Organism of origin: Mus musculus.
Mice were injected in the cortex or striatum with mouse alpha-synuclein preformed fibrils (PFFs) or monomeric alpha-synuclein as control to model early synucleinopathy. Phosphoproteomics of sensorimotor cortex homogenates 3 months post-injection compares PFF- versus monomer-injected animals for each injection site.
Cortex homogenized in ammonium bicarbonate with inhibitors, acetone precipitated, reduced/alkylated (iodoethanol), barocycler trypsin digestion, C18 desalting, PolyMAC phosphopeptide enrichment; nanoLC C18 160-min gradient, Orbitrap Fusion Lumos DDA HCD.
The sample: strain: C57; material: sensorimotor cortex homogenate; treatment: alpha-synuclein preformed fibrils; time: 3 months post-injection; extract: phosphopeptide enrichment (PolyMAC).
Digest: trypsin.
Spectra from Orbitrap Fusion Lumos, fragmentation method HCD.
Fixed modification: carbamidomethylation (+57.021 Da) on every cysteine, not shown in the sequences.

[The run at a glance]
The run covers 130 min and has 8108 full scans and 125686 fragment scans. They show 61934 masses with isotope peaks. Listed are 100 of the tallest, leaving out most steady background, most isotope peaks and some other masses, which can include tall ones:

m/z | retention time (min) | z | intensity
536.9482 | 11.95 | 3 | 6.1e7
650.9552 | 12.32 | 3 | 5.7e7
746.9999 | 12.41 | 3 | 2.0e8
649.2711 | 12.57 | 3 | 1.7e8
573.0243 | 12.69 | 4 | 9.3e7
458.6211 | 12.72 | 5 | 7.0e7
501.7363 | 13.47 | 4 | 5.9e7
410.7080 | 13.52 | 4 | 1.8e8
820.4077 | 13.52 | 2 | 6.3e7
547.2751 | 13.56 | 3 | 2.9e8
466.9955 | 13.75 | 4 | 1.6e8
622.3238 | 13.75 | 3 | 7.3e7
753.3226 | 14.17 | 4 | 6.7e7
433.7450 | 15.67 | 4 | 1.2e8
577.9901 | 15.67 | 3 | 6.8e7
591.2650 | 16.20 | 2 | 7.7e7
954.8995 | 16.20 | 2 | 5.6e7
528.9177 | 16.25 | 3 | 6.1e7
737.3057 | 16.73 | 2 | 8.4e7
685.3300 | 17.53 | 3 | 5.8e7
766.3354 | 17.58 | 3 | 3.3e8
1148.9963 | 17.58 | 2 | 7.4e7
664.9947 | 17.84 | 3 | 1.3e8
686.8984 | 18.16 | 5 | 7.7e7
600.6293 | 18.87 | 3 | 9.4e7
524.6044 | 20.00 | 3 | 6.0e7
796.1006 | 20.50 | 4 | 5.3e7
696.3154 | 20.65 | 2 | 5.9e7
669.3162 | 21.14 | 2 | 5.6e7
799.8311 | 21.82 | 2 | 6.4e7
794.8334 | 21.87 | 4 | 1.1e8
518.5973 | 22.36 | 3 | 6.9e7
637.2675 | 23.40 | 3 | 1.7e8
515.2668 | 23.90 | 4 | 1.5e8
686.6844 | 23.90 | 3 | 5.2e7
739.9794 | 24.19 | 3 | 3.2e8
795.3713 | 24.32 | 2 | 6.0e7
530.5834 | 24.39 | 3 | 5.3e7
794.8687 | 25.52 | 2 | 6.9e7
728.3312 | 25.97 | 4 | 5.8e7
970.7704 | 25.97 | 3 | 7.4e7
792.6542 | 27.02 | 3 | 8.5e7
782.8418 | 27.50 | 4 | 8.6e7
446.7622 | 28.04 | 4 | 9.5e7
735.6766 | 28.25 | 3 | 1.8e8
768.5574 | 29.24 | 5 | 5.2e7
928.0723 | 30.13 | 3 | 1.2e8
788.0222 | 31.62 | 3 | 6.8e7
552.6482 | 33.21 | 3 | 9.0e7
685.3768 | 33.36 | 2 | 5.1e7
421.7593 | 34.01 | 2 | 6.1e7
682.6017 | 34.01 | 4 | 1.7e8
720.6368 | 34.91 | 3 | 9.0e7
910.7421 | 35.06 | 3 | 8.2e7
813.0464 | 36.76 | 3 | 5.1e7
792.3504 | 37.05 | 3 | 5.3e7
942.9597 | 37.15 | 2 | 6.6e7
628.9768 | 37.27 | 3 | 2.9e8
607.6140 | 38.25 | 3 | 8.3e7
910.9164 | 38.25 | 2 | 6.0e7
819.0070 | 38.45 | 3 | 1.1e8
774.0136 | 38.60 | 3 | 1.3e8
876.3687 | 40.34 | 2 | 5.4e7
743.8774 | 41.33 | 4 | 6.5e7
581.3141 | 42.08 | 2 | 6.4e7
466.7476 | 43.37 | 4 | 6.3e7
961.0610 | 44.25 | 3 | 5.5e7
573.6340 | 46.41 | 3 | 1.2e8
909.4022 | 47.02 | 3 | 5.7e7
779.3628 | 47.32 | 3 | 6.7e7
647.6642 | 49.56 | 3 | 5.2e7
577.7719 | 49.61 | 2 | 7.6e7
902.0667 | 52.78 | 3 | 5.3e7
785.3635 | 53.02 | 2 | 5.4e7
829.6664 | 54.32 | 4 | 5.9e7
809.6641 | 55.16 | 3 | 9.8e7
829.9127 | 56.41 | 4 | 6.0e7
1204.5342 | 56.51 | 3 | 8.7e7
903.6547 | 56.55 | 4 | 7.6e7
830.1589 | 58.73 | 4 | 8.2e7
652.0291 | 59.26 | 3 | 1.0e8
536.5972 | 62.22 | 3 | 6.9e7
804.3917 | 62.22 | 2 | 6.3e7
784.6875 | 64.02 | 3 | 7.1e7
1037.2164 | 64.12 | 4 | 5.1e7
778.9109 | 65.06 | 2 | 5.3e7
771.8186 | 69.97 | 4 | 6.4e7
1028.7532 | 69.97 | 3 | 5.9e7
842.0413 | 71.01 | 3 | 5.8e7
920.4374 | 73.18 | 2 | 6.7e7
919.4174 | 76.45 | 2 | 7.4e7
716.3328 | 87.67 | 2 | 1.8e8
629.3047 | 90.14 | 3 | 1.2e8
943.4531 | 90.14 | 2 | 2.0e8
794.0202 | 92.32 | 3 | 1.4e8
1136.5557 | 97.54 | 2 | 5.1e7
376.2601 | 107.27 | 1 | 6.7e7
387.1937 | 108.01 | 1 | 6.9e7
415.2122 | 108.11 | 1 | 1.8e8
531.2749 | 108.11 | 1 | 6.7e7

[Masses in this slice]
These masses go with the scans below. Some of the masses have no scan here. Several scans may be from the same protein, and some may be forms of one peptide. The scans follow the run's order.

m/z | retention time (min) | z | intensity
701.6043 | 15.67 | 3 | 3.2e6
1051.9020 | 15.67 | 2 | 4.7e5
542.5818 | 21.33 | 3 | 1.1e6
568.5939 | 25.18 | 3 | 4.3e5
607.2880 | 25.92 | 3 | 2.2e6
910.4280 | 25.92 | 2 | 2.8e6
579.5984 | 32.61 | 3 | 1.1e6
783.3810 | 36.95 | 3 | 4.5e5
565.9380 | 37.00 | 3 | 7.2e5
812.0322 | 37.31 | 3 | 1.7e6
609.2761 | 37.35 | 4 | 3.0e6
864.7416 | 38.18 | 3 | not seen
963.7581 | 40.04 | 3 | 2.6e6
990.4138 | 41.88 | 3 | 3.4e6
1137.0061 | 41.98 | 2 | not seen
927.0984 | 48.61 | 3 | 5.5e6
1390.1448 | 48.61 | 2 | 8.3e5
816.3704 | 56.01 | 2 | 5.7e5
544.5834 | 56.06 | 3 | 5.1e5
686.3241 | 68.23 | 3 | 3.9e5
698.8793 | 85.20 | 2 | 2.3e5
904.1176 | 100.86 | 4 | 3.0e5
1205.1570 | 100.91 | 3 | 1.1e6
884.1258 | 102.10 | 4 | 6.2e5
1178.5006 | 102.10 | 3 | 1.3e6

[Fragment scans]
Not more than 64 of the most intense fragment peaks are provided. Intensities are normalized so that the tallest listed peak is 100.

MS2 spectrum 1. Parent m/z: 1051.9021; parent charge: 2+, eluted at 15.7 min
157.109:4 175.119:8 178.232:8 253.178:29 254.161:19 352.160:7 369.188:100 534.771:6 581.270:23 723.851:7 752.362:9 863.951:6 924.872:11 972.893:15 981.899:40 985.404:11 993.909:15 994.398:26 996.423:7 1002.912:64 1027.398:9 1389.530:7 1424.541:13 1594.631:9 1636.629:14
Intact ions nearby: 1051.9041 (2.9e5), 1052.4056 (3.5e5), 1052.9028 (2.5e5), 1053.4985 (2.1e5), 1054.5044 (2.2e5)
Interpretation: RPDPDS[Phospho]DEDEDYERER
Match confidence: fairly high, 90%
From: Splicing factor 45 (Rbm17, Q8JZX4)
Assigned peaks:
- b(3), 369.188
- parent-H3PO4²⁺, 1002.912
- b(5), 581.270
- b(2), 254.161
- y(13)-H3PO4, 1636.629
- y(11)-H3PO4, 1424.541
- y(15)-H3PO4²⁺, 924.872
- y(5), 752.362
- y(1), 175.119
- b(3)-NH3, 352.160
- y(1)-H2O, 157.109

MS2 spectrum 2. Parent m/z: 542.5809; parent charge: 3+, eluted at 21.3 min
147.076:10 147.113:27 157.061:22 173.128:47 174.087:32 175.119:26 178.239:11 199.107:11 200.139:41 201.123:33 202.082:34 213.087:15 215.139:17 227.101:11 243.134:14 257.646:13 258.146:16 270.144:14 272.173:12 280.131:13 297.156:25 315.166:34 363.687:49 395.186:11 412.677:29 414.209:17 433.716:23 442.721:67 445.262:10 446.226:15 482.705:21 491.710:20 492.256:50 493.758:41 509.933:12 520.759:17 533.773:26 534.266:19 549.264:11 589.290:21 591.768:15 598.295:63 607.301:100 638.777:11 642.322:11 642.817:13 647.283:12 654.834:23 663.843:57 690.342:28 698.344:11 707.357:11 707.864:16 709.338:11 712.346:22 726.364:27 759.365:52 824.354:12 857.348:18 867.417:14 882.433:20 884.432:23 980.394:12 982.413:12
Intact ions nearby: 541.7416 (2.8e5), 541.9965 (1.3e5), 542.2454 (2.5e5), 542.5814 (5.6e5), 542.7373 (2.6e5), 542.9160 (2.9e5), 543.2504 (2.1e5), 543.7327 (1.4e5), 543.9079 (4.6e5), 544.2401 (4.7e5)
Interpretation: NSLETVGTPDS[Phospho]GRGR
Match confidence: high, 99%
From: Isoform 4 of Synaptotagmin-7 (Syt7, Q9R0N7-4) (or a close relative)
Assigned peaks:
- y(12)-H3PO4²⁺, 607.301
- y(9)-H3PO4²⁺, 442.721
- y(13)-H3PO4²⁺, 663.843
- y(10)-H3PO4²⁺, 492.256
- y(7)-H3PO4²⁺, 363.687
- int. SL-CO, 173.128
- b(3), 315.166
- b(2), 202.082
- int. SL, 201.123
- a(2), 174.087
- y(7)²⁺, 412.677
- y(7)-H3PO4, 726.364
- y(1), 175.119
- b(3)-H2O, 297.156
- y(9)-H3PO4, 884.432
- y(9)-H2O²⁺, 482.705
- y(9)²⁺, 491.710
- b(9)-NH3, 882.433
- y(8)-H3PO4²⁺, 414.209
- int. LE-CO, 215.139
- int. TVG, 258.146
- y(14)-H3PO4²⁺ iso1, 707.864
- y(11)²⁺, 591.768
- int. PD, 213.087
- int. LE, 243.134
- y(5)-H3PO4²⁺, 257.646
- y(7), 824.354
- y(9), 982.413
- y(12)-H2O²⁺, 647.283
- y(14)-H3PO4²⁺, 707.357
- int. TP, 199.107
- y(4), 445.262

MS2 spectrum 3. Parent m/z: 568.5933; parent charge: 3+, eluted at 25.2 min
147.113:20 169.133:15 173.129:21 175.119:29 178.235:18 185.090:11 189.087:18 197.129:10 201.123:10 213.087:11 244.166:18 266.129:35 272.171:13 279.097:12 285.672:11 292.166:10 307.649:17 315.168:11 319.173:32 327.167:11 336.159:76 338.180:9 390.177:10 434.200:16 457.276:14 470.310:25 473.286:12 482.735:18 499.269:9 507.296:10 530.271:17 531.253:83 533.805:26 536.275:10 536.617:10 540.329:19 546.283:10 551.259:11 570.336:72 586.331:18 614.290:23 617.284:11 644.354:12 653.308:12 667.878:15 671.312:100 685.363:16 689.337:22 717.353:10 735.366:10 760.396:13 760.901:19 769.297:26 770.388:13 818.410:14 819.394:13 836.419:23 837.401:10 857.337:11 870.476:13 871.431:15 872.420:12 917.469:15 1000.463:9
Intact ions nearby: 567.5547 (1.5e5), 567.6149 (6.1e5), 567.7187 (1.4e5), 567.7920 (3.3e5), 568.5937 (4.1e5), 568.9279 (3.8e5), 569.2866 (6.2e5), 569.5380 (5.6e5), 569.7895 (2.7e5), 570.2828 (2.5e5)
Interpretation: YKNSLETVGT[Phospho]PDSGR
Match confidence: high, 99%
From: Isoform 4 of Synaptotagmin-7 (Syt7, Q9R0N7-4) (or a close relative)
Assigned peaks:
- y(7)-H3PO4, 671.312
- y(5), 531.253
- y(7)-H3PO4²⁺, 336.159
- y(5)²⁺, 266.129
- y(3), 319.173
- y(1), 175.119
- y(7), 769.297
- y(6)-H3PO4, 614.290
- b(7), 836.419
- int. SL-CO, 173.129
- y(6)-H3PO4²⁺, 307.649
- y(4), 434.200
- y(9)-H3PO4, 871.431
- b(8)-H2O, 917.469
- b(7)-H2O, 818.410
- b(7)-NH3, 819.394
- y(8)-H3PO4, 770.388
- int. NSL, 315.168
- int. PD, 213.087
- b(2), 292.166
- b(6), 735.366
- int. SL, 201.123
- b(6)-H2O, 717.353
- y(10)-H3PO4, 1000.463

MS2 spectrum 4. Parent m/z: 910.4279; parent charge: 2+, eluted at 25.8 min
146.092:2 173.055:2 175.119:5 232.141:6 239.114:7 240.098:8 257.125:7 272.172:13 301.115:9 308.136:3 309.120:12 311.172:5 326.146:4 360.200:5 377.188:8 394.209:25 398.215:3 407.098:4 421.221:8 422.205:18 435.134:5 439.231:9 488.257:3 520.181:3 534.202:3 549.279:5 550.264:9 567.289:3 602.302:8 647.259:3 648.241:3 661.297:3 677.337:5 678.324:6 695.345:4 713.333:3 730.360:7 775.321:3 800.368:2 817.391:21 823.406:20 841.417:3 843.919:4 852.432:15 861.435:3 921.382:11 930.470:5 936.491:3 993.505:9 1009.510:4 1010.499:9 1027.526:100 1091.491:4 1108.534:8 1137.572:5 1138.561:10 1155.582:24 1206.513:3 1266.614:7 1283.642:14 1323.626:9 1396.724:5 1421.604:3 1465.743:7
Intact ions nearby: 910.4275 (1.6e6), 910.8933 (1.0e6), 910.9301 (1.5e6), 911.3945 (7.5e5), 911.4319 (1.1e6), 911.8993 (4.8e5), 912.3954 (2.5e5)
Interpretation: QQS[Phospho]LQQPLSQNQQGR
Match confidence: high, 99%
From: Isoform 4 of Synaptotagmin-7 (Syt7, Q9R0N7-4) (or a close relative)
Assigned peaks:
- y(9), 1027.526
- y(10), 1155.582
- y(7), 817.391
- y(11), 1283.642
- y(10)-NH3, 1138.561
- b(4)-H3PO4, 439.231
- y(9)-NH3, 1010.499
- b(2)-NH3, 240.098
- y(5), 602.302
- y(13)-H3PO4, 1465.743
- y(11)-NH3, 1266.614
- y(6), 730.360
- b(2), 257.125
- b(2)-H2O, 239.114
- y(2), 232.141
- y(12), 1396.724
- y(8), 930.470
- y(10)-H2O, 1137.572
- y(3), 360.200
- y(1), 175.119
- b(3)-H3PO4, 326.146
- y(9)-H2O, 1009.510
- b(3)-NH3, 407.098
- b(6)-H3PO4, 695.345
- y(4), 488.257
- parent-H3PO4²⁺, 861.435
- b(5)-NH3, 648.241
- b(6)-H2O, 775.321
- b(5)-H2O, 647.259
- b(4)-NH3, 520.181
- y(6)-NH3, 713.333
- b(5)-H3PO4, 567.289
- y(7)-NH3, 800.368

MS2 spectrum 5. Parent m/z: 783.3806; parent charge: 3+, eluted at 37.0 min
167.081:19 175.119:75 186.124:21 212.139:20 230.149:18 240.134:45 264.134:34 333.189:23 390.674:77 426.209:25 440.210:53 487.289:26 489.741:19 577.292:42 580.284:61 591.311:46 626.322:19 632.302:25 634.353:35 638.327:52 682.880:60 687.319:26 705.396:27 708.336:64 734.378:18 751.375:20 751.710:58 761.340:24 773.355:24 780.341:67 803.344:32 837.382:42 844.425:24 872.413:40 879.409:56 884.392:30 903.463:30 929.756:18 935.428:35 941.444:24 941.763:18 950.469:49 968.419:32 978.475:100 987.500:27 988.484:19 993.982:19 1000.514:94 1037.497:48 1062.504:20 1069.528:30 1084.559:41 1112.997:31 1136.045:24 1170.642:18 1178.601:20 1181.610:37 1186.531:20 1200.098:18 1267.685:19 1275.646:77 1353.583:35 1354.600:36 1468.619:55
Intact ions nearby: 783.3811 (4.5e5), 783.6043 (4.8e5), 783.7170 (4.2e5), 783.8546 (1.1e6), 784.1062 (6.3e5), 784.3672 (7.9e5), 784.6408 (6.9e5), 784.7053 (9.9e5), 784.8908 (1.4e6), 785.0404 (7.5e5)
Interpretation: RSDSQQAVKS[Phospho]PPLLESPDASR
Match confidence: high, 99%
From: Sorting nexin-17 (Snx17, Q8BVL3)
Assigned peaks:
- b(9), 1000.514
- y(1), 175.119
- y(11)²⁺, 591.311
- y(10), 1084.559
- b(8), 872.413
- y(11), 1181.610
- y(5)-H2O²⁺, 264.134
- b(10)-H3PO4, 1069.528
- y(9), 987.500
- y(6), 632.302
- y(7), 761.340
- a(8), 844.425
- b(7), 773.355
- y(3), 333.189

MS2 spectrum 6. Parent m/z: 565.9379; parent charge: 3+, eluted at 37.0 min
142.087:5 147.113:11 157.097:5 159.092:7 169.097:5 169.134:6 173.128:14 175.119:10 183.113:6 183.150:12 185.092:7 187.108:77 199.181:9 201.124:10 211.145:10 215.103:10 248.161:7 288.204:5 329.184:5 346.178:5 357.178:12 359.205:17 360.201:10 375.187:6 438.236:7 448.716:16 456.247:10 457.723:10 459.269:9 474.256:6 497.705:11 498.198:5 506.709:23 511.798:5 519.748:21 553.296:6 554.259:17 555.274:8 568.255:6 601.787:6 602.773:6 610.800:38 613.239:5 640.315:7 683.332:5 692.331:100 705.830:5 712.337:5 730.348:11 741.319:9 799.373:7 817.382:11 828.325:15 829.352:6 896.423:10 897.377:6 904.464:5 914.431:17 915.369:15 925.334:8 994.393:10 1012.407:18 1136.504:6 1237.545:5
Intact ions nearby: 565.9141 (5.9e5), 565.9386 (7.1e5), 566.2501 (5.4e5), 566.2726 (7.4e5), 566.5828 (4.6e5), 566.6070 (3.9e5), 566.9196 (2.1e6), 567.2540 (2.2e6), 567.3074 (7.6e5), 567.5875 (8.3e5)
Interpretation: VTSSVPLPSGGTSS[Phospho]PSR
Match confidence: medium, 75%
Other possibilities: VTSSVPLPSGGTS[Phospho]SPSR (very low, 20%)
From: Sorting nexin-17 (Snx17, Q8BVL3)
Assigned peaks under the best match:
- y(10)²⁺, 506.709
- y(10), 1012.407
- y(3), 359.205
- y(10)-H3PO4, 914.431
- y(8), 828.325
- a(2), 173.128
- b(4)-H2O, 357.178
- y(8)-H3PO4, 730.348
- y(9)-H3PO4, 817.382
- y(10)-H2O²⁺, 497.705
- b(2), 201.124
- y(1), 175.119
- b(5)-H2O, 456.247
- y(10)-H2O, 994.393
- y(10)-H3PO4²⁺, 457.723
- b(6)-H2O, 553.296
- b(4), 375.187
- b(5), 474.256
- y(12)-H2O²⁺, 602.773
- b(2)-H2O, 183.113
- y(10)-NH3²⁺, 498.198
- y(5), 613.239

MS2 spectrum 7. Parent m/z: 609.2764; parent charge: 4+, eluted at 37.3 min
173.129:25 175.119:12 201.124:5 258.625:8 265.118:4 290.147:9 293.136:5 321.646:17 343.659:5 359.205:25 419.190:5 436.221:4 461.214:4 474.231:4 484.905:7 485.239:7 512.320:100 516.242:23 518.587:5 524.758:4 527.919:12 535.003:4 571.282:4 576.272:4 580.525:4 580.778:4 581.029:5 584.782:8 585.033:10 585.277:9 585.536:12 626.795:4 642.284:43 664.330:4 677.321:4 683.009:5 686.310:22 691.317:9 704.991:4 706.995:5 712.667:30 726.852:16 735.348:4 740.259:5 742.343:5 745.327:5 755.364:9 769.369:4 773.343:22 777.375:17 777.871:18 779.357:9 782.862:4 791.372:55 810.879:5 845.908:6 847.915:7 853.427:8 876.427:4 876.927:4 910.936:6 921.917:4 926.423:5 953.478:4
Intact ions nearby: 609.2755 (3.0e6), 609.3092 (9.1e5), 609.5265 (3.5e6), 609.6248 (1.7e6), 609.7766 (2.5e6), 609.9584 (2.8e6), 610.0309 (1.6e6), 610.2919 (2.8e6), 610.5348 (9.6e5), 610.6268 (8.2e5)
Interpretation: SLHRPFDDREAQELGS[Phospho]PEDR
Match confidence: high, 99%
From: Rho guanine nucleotide exchange factor 2 (Arhgef2, Q60875)
Assigned peaks:
- b(13)²⁺, 791.372
- y(6)-H3PO4, 642.284
- a(2), 173.129
- y(4), 516.242
- y(6)-H3PO4²⁺, 321.646
- b(12)²⁺, 726.852
- b(13)³⁺, 527.919
- y(1), 175.119
- parent-H3PO4⁴⁺ iso1, 585.033
- y(7)-H3PO4, 755.364
- y(2), 290.147
- parent-H3PO4⁴⁺, 584.782
- b(7), 853.427
- y(4)²⁺, 258.625
- b(14)²⁺, 847.915
- b(12)³⁺ iso1, 485.239
- b(12)³⁺, 484.905
- b(16)-H3PO4²⁺, 910.936
- y(13)-H3PO4²⁺, 742.343
- y(18)³⁺, 745.327
- y(5)-H3PO4²⁺, 293.136
- y(6), 740.259
- y(3), 419.190
- b(2), 201.124
- b(13)-NH3²⁺, 782.862
- b(15)²⁺ iso1, 876.927
- y(16)-H3PO4²⁺, 921.917
- b(15)²⁺, 876.427
Likely co-fragmented peptide: SGKYDLDFKSPDDPSR/3 at m/z 609.63, with y(3) 359.205, b(4) 436.221, y(4) 474.231, b(6) 664.330, y(6) 686.310, y(7) 773.343, b(7) 779.357, b(8) 926.423

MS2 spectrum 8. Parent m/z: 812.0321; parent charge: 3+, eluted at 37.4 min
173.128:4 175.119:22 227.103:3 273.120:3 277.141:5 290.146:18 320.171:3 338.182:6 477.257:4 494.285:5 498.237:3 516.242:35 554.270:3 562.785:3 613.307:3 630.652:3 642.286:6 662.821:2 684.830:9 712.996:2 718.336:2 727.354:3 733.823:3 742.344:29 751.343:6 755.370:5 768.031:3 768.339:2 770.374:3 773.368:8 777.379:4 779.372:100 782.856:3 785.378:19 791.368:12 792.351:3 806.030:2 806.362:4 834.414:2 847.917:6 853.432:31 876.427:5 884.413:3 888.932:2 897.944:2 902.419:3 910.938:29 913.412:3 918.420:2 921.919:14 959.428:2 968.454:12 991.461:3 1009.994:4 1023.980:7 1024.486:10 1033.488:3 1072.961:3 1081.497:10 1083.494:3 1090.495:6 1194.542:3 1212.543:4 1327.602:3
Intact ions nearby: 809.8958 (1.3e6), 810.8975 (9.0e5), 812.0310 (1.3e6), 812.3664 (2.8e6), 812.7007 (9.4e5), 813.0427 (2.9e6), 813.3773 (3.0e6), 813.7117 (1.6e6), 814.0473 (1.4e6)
The same neutral mass as scan 7, in a different charge state and at about the same time. Recurring here: that scan's b(7), b(13)²⁺, b(14)²⁺, b(15)²⁺, y(1), y(2) and y(4).
Interpretation: SLHRPFDDREAQELGS[Phospho]PEDR
Match confidence: high, 99%
From: Rho guanine nucleotide exchange factor 2 (Arhgef2, Q60875)
Assigned peaks:
- parent-H3PO4³⁺, 779.372
- y(4), 516.242
- b(7), 853.432
- b(16)-H3PO4²⁺, 910.938
- y(13)-H3PO4²⁺, 742.344
- y(1), 175.119
- y(2), 290.146
- y(16)-H3PO4²⁺, 921.919
- b(8), 968.454
- b(13)²⁺, 791.368
- b(19)-H3PO4²⁺, 1081.497
- b(18)-H3PO4²⁺ iso1, 1024.486
- y(12)-H3PO4²⁺, 684.830
- b(18)-H3PO4²⁺, 1023.980
- y(6)-H3PO4, 642.286
- b(3), 338.182
- b(14)²⁺, 847.917
- b(4), 494.285
- y(7)-H3PO4, 755.370
- b(15)²⁺, 876.427
- b(4)-NH3, 477.257
- parent-NH3³⁺, 806.362
- a(2), 173.128
- y(11)-H3PO4, 1212.543
- y(4)-H2O, 498.237
- b(3)-H2O, 320.171
- y(10)-H3PO4, 1083.494
- y(2)-NH3, 273.120
- b(9)-NH3²⁺, 554.270
- b(13)-NH3²⁺, 782.856
- y(8)-H3PO4, 884.413
- b(18)²⁺, 1072.961
- b(9)²⁺, 562.785
- int. PE, 227.103
- y(12)²⁺, 733.823
- b(12)-NH3²⁺, 718.336
- b(11)²⁺, 662.821
- parent-H2O³⁺, 806.030

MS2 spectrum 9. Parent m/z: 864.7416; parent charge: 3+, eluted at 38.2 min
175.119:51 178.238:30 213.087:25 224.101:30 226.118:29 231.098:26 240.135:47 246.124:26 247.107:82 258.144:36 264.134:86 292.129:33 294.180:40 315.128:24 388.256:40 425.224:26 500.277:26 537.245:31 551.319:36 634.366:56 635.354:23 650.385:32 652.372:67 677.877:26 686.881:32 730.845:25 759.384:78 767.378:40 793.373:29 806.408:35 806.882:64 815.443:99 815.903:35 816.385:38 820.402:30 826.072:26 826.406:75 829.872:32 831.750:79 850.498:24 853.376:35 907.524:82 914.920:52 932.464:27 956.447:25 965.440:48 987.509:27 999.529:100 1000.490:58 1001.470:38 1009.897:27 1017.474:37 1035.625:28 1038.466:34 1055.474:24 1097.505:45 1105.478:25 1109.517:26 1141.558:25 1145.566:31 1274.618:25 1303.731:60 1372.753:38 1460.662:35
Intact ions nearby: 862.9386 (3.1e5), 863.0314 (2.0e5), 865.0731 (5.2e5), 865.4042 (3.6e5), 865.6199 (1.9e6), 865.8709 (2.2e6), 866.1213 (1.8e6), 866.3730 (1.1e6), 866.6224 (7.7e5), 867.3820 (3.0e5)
Interpretation: QYTEDNDQKS[Phospho]PGNKGSLVYAGIK
Match confidence: fairly high, 90%
From: GATOR2 complex protein MIOS (Mios, Q8VE19)
Assigned peaks:
- a(2), 264.134
- y(9), 907.524
- y(13)²⁺, 652.372
- y(13), 1303.731
- int. GSL-H2O, 240.135
- y(4), 388.256
- y(14)-H3PO4, 1372.753
- y(5), 551.319
- int. GSL, 258.144
- b(2), 292.129
- y(14)-H3PO4²⁺, 686.881
- y(6), 650.385
- y(10), 1035.625
- y(8), 850.498

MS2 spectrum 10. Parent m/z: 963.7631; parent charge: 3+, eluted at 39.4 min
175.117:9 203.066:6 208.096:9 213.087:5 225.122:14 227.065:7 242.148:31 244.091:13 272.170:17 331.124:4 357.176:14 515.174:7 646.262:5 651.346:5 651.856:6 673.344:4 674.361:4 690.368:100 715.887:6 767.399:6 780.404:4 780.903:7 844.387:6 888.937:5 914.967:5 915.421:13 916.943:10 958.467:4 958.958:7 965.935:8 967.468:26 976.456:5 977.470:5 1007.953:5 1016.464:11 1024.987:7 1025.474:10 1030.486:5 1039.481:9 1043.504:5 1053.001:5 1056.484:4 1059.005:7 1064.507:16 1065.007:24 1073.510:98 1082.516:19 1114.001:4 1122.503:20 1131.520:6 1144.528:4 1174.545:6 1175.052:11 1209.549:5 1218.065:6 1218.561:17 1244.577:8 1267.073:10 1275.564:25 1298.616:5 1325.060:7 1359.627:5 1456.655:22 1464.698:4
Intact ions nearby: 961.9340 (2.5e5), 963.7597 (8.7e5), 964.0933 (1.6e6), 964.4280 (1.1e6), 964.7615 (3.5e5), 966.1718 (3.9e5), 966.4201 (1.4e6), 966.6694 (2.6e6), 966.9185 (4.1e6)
Interpretation: LQDSSDPDTGSEEEVSSRLS[Phospho]PPHSPR
Match confidence: medium, 70%
Other possibilities: LQDSSDPDTGSEEEVS[Phospho]SRLSPPHSPR (very low, 15%); LQDSSDPDTGSEEEVSS[Phospho]RLSPPHSPR (very low, 15%)
From: Rho guanine nucleotide exchange factor 2 (Arhgef2, Q60875)
Assigned peaks under the best match:
- y(6), 690.368
- y(20)-H3PO4²⁺, 1073.510
- b(2), 242.148
- y(18)-H3PO4²⁺, 967.468
- y(24)-H3PO4²⁺, 1275.564
- y(20)²⁺, 1122.503
- y(2), 272.170
- b(2)-NH3, 225.122
- b(3), 357.176
- int. QD, 244.091
- y(18)²⁺, 1016.464
- y(22)-H3PO4²⁺ iso1, 1175.052
- y(17)-H3PO4²⁺, 916.943
- y(1), 175.117
- y(17)²⁺, 965.935
- y(14)-H3PO4²⁺ iso1, 780.903
- y(19)-H3PO4²⁺, 1024.987
- y(22)-H3PO4²⁺, 1174.545
- int. DS, 203.066
- y(13)-H3PO4²⁺, 715.887
- y(23)-H3PO4²⁺, 1218.065
- y(12)-H3PO4²⁺, 651.346
- b(19)-H2O²⁺, 1007.953
- int. DP, 213.087
- b(6), 646.262
- y(14)-H3PO4²⁺, 780.404
- int. QDS, 331.124
- y(6)-NH3, 673.344
- y(20)-NH3²⁺, 1114.001

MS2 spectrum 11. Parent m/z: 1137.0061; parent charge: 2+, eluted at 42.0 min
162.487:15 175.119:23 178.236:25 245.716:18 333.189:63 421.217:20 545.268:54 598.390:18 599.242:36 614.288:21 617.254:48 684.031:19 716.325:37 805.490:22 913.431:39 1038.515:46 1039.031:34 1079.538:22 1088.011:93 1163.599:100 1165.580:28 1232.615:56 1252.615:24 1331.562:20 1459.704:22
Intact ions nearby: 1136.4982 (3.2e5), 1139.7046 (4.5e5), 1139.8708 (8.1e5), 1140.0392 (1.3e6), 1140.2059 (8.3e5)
Interpretation: SDSQQAVKS[Phospho]PPLLES[Phospho]PDASR as its M+1 isotope
Match confidence: fairly high, 90%
From: Sorting nexin-17 (Snx17, Q8BVL3)
Assigned peaks:
- y(11)-H3PO4, 1163.599
- y(3), 333.189
- y(5), 545.268
- b(6), 617.254
- b(7), 716.325
- b(6)-H2O, 599.242
- y(1), 175.119
- y(6)-H3PO4, 614.288

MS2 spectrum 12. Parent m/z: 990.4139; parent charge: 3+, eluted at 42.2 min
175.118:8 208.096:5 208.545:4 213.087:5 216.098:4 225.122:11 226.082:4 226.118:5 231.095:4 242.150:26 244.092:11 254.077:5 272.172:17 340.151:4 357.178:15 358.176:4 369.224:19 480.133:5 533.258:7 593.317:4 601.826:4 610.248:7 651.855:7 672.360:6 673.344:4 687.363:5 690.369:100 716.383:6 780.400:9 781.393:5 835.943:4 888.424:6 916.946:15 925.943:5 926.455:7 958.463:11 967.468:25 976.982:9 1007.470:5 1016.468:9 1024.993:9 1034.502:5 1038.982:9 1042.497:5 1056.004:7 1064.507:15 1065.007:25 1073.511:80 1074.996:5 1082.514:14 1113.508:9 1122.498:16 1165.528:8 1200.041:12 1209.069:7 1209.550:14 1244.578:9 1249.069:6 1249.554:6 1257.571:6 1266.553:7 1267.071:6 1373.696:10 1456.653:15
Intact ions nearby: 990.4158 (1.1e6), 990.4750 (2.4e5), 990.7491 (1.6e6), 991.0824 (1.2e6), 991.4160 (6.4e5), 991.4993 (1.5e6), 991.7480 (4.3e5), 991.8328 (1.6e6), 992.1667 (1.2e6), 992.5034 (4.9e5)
Interpretation: LQDS[Phospho]SDPDTGSEEEVSSRLS[Phospho]PPHSPR
Match confidence: very low, 35%
Other possibilities: LQDSS[Phospho]DPDTGSEEEVSSRLS[Phospho]PPHSPR (very low, 30%); LQDS[Phospho]SDPDTGSEEEVS[Phospho]SRLSPPHSPR (very low, 10%); LQDS[Phospho]SDPDTGSEEEVSS[Phospho]RLSPPHSPR (very low, 10%)
From: Rho guanine nucleotide exchange factor 2 (Arhgef2, Q60875)
Assigned peaks under the best match:
- y(6), 690.369
- y(20)-H3PO4²⁺, 1073.511
- b(2), 242.150
- y(18)-H3PO4²⁺, 967.468
- y(2), 272.172
- y(20)²⁺, 1122.498
- b(3), 357.178
- y(17)-H3PO4²⁺, 916.946
- b(2)-NH3, 225.122
- int. QD, 244.092
- y(18)²⁺, 1016.468
- y(14)-H3PO4²⁺, 780.400
- y(20)-H2O²⁺, 1113.508
- y(19)-H3PO4²⁺, 1024.993
- y(1), 175.118
- y(6)-H2O, 672.360
- int. DP, 213.087
- b(3)-NH3, 340.151
- int. QD-CO, 216.098
- y(5), 593.317
- y(6)-NH3, 673.344
- y(11)-H3PO4²⁺, 601.826

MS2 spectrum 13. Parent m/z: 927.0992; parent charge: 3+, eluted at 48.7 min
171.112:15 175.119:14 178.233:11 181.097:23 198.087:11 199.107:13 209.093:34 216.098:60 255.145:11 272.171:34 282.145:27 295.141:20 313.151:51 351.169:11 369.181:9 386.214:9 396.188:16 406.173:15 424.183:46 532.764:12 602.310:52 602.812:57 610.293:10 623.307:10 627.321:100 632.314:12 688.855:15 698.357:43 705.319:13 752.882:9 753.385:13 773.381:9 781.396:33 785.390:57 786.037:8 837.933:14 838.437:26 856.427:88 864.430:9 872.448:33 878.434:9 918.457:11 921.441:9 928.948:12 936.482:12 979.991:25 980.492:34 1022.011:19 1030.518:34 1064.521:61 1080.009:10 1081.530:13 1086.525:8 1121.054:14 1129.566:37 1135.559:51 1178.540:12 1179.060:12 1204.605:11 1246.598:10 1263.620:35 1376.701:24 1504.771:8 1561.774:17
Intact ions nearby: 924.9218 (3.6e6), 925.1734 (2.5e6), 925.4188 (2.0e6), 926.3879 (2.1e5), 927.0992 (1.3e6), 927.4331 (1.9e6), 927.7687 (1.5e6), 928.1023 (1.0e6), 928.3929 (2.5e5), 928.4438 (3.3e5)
Interpretation: [Gln->pyro-Glu]-QPSQPTTSQS[Phospho]LGQLQAHAASAPGSNPR
Match confidence: high, 98%
From: Isoform 4 of Synaptotagmin-7 (Syt7, Q9R0N7-4) (or a close relative)
Assigned peaks:
- y(6), 627.321
- y(9), 856.427
- y(11), 1064.521
- int. SQ, 216.098
- y(8), 785.390
- y(12), 1135.559
- int. PSQ, 313.151
- b(4), 424.183
- y(7), 698.357
- y(23)-H3PO4²⁺, 1129.566
- y(13), 1263.620
- y(20)-H3PO4²⁺ iso1, 980.492
- b(2), 209.093
- y(2), 272.171
- y(21)-H3PO4²⁺, 1030.518
- y(16)²⁺, 781.396
- y(18)-H3PO4²⁺, 872.448
- y(17)²⁺ iso1, 838.437
- y(20)-H3PO4²⁺, 979.991
- y(14), 1376.701
- a(2), 181.097
- int. PSQ-H2O, 295.141
- y(16), 1561.774
- a(4), 396.188
- int. LG, 171.112
- y(14)²⁺, 688.855
- b(4)-H2O, 406.173
- y(17)²⁺, 837.933
- y(1), 175.119
- y(15)²⁺ iso1, 753.385
- int. PT, 199.107
- b(7)-H2O, 705.319
- y(11)²⁺, 532.764
- y(19)-H3PO4²⁺, 936.482
- y(13)²⁺, 632.314
- y(2)-NH3, 255.145
- int. SQ-H2O, 198.087
- y(13)-H2O²⁺, 623.307
- y(13)-NH3, 1246.598
- y(6)-NH3, 610.293
- y(15)²⁺, 752.882
- y(3), 386.214
- y(18)²⁺, 921.441
- y(15), 1504.771

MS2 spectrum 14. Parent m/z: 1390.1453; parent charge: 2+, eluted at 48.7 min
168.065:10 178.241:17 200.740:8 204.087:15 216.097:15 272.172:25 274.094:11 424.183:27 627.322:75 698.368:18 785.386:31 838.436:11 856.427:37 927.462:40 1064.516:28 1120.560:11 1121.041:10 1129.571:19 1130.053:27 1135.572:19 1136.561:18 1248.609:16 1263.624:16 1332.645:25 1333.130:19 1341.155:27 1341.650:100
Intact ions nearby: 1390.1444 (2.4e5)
Interpretation: [Gln->pyro-Glu]-QPSQPTTSQS[Phospho]LGQLQAHAASAPGSNPR
Match confidence: very low, 30%
Other possibilities: [Gln->pyro-Glu]-QPSQPTTS[Phospho]QSLGQLQAHAASAPGSNPR (very low, 25%); [Gln->pyro-Glu]-QPSQPT[Phospho]TSQSLGQLQAHAASAPGSNPR (very low, 15%); [Gln->pyro-Glu]-QPSQPTT[Phospho]SQSLGQLQAHAASAPGSNPR (very low, 15%)
From: Isoform 4 of Synaptotagmin-7 (Syt7, Q9R0N7-4) (or a close relative)
Assigned peaks under the best match:
- y(6), 627.322
- y(10), 927.462
- y(9), 856.427
- y(8), 785.386
- y(11), 1064.516
- parent-H3PO4²⁺, 1341.155
- b(4), 424.183
- y(2), 272.172
- y(12), 1135.572
- y(23)-H3PO4²⁺, 1129.571
- y(7), 698.368
- y(13), 1263.624
- int. SQ, 216.097
- y(22)-H2O²⁺, 1121.041

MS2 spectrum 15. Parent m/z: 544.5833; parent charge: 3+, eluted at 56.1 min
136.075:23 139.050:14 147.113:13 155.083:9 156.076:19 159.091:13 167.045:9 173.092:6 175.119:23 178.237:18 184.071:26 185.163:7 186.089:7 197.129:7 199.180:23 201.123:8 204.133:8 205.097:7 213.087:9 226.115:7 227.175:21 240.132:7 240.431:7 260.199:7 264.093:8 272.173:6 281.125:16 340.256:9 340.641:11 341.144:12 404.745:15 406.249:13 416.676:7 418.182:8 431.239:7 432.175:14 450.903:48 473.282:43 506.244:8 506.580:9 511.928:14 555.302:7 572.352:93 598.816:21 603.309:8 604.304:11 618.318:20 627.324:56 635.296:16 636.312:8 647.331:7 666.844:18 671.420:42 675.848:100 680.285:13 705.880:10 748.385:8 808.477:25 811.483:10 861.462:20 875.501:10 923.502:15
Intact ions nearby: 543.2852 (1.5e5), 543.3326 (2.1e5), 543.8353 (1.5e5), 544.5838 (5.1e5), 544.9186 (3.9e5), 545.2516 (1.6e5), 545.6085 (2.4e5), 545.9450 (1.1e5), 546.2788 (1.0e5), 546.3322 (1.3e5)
Interpretation: S[Phospho]NPGSWDHVVGQIR
Match confidence: high, 99%
From: Isoform 4 of Synaptotagmin-7 (Syt7, Q9R0N7-4) (or a close relative)
Assigned peaks:
- y(12)²⁺, 675.848
- y(5), 572.352
- y(11)²⁺, 627.324
- y(12)³⁺, 450.903
- y(4), 473.282
- y(6), 671.420
- b(2)-H3PO4, 184.071
- y(7), 808.477
- y(1), 175.119
- y(10)²⁺, 598.816
- y(11)-H2O²⁺, 618.318
- y(12)-H2O²⁺, 666.844
- b(3)-H3PO4, 281.125
- y(8), 923.502
- y(7)²⁺, 404.745
- b(8)-H3PO4²⁺, 432.175
- parent-H3PO4³⁺, 511.928
- W immonium, 159.091
- int. PG, 155.083
- y(9)²⁺, 555.302
- int. GQ, 186.089

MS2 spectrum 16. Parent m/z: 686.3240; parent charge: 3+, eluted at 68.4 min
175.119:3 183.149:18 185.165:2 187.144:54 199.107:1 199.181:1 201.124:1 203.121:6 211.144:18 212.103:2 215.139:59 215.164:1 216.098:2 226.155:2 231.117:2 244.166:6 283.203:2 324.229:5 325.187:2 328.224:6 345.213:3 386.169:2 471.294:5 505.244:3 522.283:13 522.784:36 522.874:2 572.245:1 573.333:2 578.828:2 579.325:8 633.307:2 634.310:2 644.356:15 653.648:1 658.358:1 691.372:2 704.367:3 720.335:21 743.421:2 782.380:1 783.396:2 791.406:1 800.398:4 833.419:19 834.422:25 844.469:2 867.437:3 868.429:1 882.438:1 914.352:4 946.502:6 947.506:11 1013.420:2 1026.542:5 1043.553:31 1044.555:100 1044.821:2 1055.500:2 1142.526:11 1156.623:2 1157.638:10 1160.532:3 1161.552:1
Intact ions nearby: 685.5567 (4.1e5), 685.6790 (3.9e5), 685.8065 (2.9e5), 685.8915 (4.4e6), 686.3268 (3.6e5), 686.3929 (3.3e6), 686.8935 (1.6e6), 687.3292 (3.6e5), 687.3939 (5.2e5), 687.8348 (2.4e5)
Interpretation: KSSTVS[Phospho]EDVEATVPMLQR
Match confidence: low, 40%
Other possibilities: KSST[Phospho]VSEDVEATVPMLQR (very low, 20%); KSS[Phospho]TVSEDVEATVPMLQR (very low, 15%); KS[Phospho]STVSEDVEATVPMLQR (very low, 10%)
From: Volume-regulated anion channel subunit LRRC8A (Lrrc8a, Q80WG5)
Assigned peaks under the best match:
- y(9), 1044.555
- y(9)²⁺, 522.784
- y(5), 644.356
- y(9)-H2O, 1026.542
- b(8), 914.352
- y(1), 175.119
- y(7), 844.469
- y(6), 743.421
- b(9), 1013.420
- b(2)-NH3, 199.107
Likely co-fragmented peptide: TIIPLISQCTPK/2 at m/z 685.89, with b(2) 215.139, y(2) 244.166, b(3) 328.224, y(3) 345.213, y(4) 505.244, y(5) 633.307, y(6) 720.335, y(7) 833.419, y(8) 946.502, y(9) 1043.553

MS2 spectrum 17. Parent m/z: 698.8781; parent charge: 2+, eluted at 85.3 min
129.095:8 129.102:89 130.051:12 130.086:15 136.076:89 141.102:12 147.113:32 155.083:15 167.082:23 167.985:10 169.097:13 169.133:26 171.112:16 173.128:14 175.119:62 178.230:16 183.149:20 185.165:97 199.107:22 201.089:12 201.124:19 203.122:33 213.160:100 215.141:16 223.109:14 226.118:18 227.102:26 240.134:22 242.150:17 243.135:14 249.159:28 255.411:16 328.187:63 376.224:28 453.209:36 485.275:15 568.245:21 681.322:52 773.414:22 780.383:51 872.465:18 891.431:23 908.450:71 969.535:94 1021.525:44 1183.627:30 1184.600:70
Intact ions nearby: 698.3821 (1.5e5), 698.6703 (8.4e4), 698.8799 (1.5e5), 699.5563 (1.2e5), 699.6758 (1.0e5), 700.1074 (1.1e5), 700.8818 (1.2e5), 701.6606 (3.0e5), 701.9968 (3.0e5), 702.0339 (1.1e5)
Interpretation: VLYLQVLDYDR
Match confidence: high, 99%
From: Isoform 4 of Synaptotagmin-7 (Syt7, Q9R0N7-4) (or a close relative)
Assigned peaks:
- b(2), 213.160
- a(2), 185.165
- Y immonium, 136.076
- y(7), 908.450
- y(9), 1184.600
- int. VLD, 328.187
- y(1), 175.119
- y(5), 681.322
- y(6), 780.383
- y(8), 1021.525
- y(3), 453.209
- b(3), 376.224
- y(7)-NH3, 891.431
- y(4), 568.245
- int. LQ, 242.150

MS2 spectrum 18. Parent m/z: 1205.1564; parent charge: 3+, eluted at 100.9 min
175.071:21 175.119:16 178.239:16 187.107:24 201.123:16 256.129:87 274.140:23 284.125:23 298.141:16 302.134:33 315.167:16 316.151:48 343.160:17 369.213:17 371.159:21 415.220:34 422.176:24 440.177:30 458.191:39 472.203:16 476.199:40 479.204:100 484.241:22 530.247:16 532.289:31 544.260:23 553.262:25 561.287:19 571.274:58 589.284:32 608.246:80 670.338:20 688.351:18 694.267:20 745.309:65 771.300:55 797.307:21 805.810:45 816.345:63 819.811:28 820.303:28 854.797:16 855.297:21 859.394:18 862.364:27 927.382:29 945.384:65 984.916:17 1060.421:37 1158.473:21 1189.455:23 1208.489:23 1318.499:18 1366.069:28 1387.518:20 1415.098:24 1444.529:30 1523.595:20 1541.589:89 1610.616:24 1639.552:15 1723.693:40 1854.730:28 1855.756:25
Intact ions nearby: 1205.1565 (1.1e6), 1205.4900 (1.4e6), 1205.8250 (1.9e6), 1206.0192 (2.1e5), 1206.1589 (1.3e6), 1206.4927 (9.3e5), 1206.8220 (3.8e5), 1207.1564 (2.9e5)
Interpretation: SSVSDLVNSLTSEMLMLS[Phospho]PGS[Phospho]EEDEAHEGCSR
Match confidence: high, 98%
From: Isoform 4 of Synaptotagmin-7 (Syt7, Q9R0N7-4) (or a close relative)
Assigned peaks:
- y(4), 479.204
- y(14)-H3PO4, 1541.589
- b(3)-H2O, 256.129
- y(5), 608.246
- y(6), 745.309
- y(8), 945.384
- y(7), 816.345
- b(6)-H2O, 571.274
- y(14)-H3PO4²⁺, 771.300
- int. SDL, 316.151
- b(5), 476.199
- b(5)-H2O, 458.191
- y(9), 1060.421
- int. VSDL, 415.220
- int. VSD, 302.134
- b(6), 589.284
- y(13)-H3PO4, 1444.529
- y(8)-H2O, 927.382
- int. SV, 187.107
- int. VSD-H2O, 284.125
- y(10), 1189.455
- b(3), 274.140
- y(15)-H3PO4²⁺ iso1, 855.297
- b(2), 175.071
- y(12)-H3PO4²⁺, 694.267
- y(12)-H3PO4, 1387.518
- b(7)-H2O, 670.338
- a(6), 561.287
- b(7), 688.351
- y(11), 1318.499
- b(4)-H2O, 343.160
- int. NSL, 315.167
- int. SDL-H2O, 298.141
- int. SL, 201.123
- y(1), 175.119
- y(15)-H3PO4²⁺, 854.797

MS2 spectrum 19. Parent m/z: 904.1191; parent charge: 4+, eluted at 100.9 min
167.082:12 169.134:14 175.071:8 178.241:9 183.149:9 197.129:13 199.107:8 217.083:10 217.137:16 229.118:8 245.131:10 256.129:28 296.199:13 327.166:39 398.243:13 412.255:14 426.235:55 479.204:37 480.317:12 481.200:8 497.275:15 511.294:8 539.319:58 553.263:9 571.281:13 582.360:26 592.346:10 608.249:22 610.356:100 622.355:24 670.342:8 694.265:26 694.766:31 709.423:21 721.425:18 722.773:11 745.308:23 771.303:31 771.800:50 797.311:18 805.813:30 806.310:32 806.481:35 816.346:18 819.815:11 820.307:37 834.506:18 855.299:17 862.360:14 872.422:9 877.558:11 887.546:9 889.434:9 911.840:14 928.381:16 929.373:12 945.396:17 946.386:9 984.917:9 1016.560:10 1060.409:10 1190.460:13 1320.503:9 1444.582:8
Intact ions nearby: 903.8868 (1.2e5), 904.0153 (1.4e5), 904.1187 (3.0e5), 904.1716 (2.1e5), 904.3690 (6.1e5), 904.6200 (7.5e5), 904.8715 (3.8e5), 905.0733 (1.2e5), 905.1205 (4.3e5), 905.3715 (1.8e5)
The same neutral mass as scan 18, in a different charge state and at about the same time. Shared peaks include scan 18's b(2), y(4), y(5), y(6), y(7), y(8) and y(9).
Interpretation: SSVSDLVNSLTSEMLMLS[Phospho]PGS[Phospho]EEDEAHEGCSR
Match confidence: low, 50%
Other possibilities: SSVSDLVNSLTS[Phospho]EMLMLSPGS[Phospho]EEDEAHEGCSR (very low, 15%); SSVSDLVNSLT[Phospho]SEMLMLSPGS[Phospho]EEDEAHEGCSR (very low, 10%); SSVS[Phospho]DLVNSLTSEMLMLSPGS[Phospho]EEDEAHEGCSR (very low, 5%)
From: Isoform 4 of Synaptotagmin-7 (Syt7, Q9R0N7-4) (or a close relative)
Assigned peaks under the best match:
- y(14)-H3PO4²⁺ iso1, 771.800
- y(4), 479.204
- y(12)-H3PO4²⁺ iso1, 694.766
- y(14)-H3PO4²⁺, 771.303
- b(3)-H2O, 256.129
- y(12)-H3PO4²⁺, 694.265
- y(6), 745.308
- y(5), 608.249
- y(7), 816.346
- y(8), 945.396
- b(6)-H2O, 571.281
- y(13)-H3PO4²⁺, 722.773
- y(9), 1060.409
- b(9), 889.434
- b(2), 175.071
- b(7)-H2O, 670.342

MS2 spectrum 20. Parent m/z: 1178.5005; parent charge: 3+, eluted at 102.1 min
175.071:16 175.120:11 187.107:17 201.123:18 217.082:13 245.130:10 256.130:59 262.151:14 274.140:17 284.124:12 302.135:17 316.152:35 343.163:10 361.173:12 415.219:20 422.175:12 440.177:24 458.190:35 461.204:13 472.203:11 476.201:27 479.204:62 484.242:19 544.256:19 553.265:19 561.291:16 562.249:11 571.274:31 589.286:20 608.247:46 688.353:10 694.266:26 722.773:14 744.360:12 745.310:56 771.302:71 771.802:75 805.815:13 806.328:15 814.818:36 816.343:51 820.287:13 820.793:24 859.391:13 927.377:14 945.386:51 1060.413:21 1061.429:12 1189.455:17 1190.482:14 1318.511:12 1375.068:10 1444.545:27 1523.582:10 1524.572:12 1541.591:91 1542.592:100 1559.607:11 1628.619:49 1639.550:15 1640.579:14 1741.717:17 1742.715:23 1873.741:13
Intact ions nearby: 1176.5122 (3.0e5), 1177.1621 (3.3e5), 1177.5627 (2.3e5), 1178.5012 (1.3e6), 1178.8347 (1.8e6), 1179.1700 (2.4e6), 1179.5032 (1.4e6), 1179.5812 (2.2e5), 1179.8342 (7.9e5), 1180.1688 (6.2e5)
Relative to scan 18, this peptide measures about 79.97 Da lighter. The peaks in common include that scan's y(4), y(5), y(6), y(7), y(8), y(9), y(10) and y(11).
Interpretation: SSVSDLVNSLTSEMLMLSPGS[Phospho]EEDEAHEGCSR
Match confidence: high, 99%
From: Isoform 4 of Synaptotagmin-7 (Syt7, Q9R0N7-4) (or a close relative)
Assigned peaks:
- y(14)-H3PO4 iso1, 1542.592
- y(14)-H3PO4, 1541.591
- y(14)-H3PO4²⁺ iso1, 771.802
- y(14)-H3PO4²⁺, 771.302
- y(4), 479.204
- b(3)-H2O, 256.130
- y(6), 745.310
- y(7), 816.343
- y(8), 945.386
- y(15)-H3PO4, 1628.619
- y(5), 608.247
- y(15)-H3PO4²⁺, 814.818
- int. SDL, 316.152
- b(5)-H2O, 458.190
- b(6)-H2O, 571.274
- y(13)-H3PO4, 1444.545
- b(5), 476.201
- y(12)-H3PO4²⁺, 694.266
- y(14)²⁺ iso1, 820.793
- y(16)-H3PO4 iso1, 1742.715
- y(9), 1060.413
- b(6), 589.286
- int. VSDL, 415.219
- int. SL, 201.123
- b(3), 274.140
- y(16)-H3PO4, 1741.717
- int. VSD, 302.135
- int. SV, 187.107
- y(10), 1189.455
- a(6), 561.291
- b(2), 175.071
- y(13)-H3PO4²⁺, 722.773
- y(8)-H2O, 927.377
- y(2), 262.151
- int. SE, 217.082
- y(14)²⁺, 820.287
- int. SEML, 461.204
- b(4), 361.173
- y(11), 1318.511
- int. VSD-H2O, 284.124
- y(1), 175.120
- int. ML, 245.130
- b(4)-H2O, 343.163
- b(7), 688.353

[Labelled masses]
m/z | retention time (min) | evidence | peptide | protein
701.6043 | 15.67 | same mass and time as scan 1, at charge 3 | RPDPDS[Phospho]DEDEDYERER | Rbm17
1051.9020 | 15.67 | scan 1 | RPDPDS[Phospho]DEDEDYERER | Rbm17
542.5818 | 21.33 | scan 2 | NSLETVGTPDS[Phospho]GRGR | Syt7 (or a close relative)
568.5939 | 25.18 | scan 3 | YKNSLETVGT[Phospho]PDSGR | Syt7 (or a close relative)
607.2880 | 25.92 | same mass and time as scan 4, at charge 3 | QQS[Phospho]LQQPLSQNQQGR | Syt7 (or a close relative)
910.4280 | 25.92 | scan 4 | QQS[Phospho]LQQPLSQNQQGR | Syt7 (or a close relative)
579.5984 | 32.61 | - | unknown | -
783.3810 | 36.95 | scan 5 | RSDSQQAVKS[Phospho]PPLLESPDASR | Snx17
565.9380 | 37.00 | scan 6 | VTSSVPLPSGGTSS[Phospho]PSR (site uncertain) | Snx17
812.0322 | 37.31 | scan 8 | SLHRPFDDREAQELGS[Phospho]PEDR | Arhgef2
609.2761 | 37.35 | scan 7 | SLHRPFDDREAQELGS[Phospho]PEDR | Arhgef2
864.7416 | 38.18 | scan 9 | QYTEDNDQKS[Phospho]PGNKGSLVYAGIK | Mios
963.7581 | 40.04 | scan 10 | LQDSSDPDTGSEEEVSSRLS[Phospho]PPHSPR (site uncertain) | Arhgef2
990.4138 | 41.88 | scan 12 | LQDS[Phospho]SDPDTGSEEEVSSRLS[Phospho]PPHSPR (site uncertain) | Arhgef2
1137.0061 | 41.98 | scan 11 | SDSQQAVKS[Phospho]PPLLES[Phospho]PDASR as its M+1 isotope | Snx17
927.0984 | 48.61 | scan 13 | [Gln->pyro-Glu]-QPSQPTTSQS[Phospho]LGQLQAHAASAPGSNPR | Syt7 (or a close relative)
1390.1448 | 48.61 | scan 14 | [Gln->pyro-Glu]-QPSQPTTSQS[Phospho]LGQLQAHAASAPGSNPR (site uncertain) | Syt7 (or a close relative)
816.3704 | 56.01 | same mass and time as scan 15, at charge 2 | S[Phospho]NPGSWDHVVGQIR | Syt7 (or a close relative)
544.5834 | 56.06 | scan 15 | S[Phospho]NPGSWDHVVGQIR | Syt7 (or a close relative)
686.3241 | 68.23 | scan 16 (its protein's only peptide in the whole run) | KSSTVS[Phospho]EDVEATVPMLQR (site uncertain) | Lrrc8a (rests on one peptide)
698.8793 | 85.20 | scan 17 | VLYLQVLDYDR | Syt7 (or a close relative)
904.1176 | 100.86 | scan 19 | SSVSDLVNSLTSEMLMLS[Phospho]PGS[Phospho]EEDEAHEGCSR (site uncertain) | Syt7 (or a close relative)
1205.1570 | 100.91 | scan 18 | SSVSDLVNSLTSEMLMLS[Phospho]PGS[Phospho]EEDEAHEGCSR | Syt7 (or a close relative)
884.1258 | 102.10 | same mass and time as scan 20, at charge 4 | SSVSDLVNSLTSEMLMLSPGS[Phospho]EEDEAHEGCSR | Syt7 (or a close relative)
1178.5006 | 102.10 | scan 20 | SSVSDLVNSLTSEMLMLSPGS[Phospho]EEDEAHEGCSR | Syt7 (or a close relative)

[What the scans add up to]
- Scans 2, 3, 4, 13, 14, 15, 17, 18, 19 and 20: 7 peptides of Isoform 4 of Synaptotagmin-7 (Syt7, Q9R0N7-4). These scans cover residues 49-65, 105-146, 172-185, 266-297 and 382-392 of its 567 residues. Each could also come from a close relative.
- Scans 5, 6 and 11: 3 peptides of Sorting nexin-17 (Snx17, Q8BVL3). These scans cover residues 323-339 and 406-426 of its 470 residues.
- Scans 7, 8, 10 and 12: 2 peptides of Rho guanine nucleotide exchange factor 2 (Arhgef2, Q60875). These scans cover residues 916-961 of its 985 residues.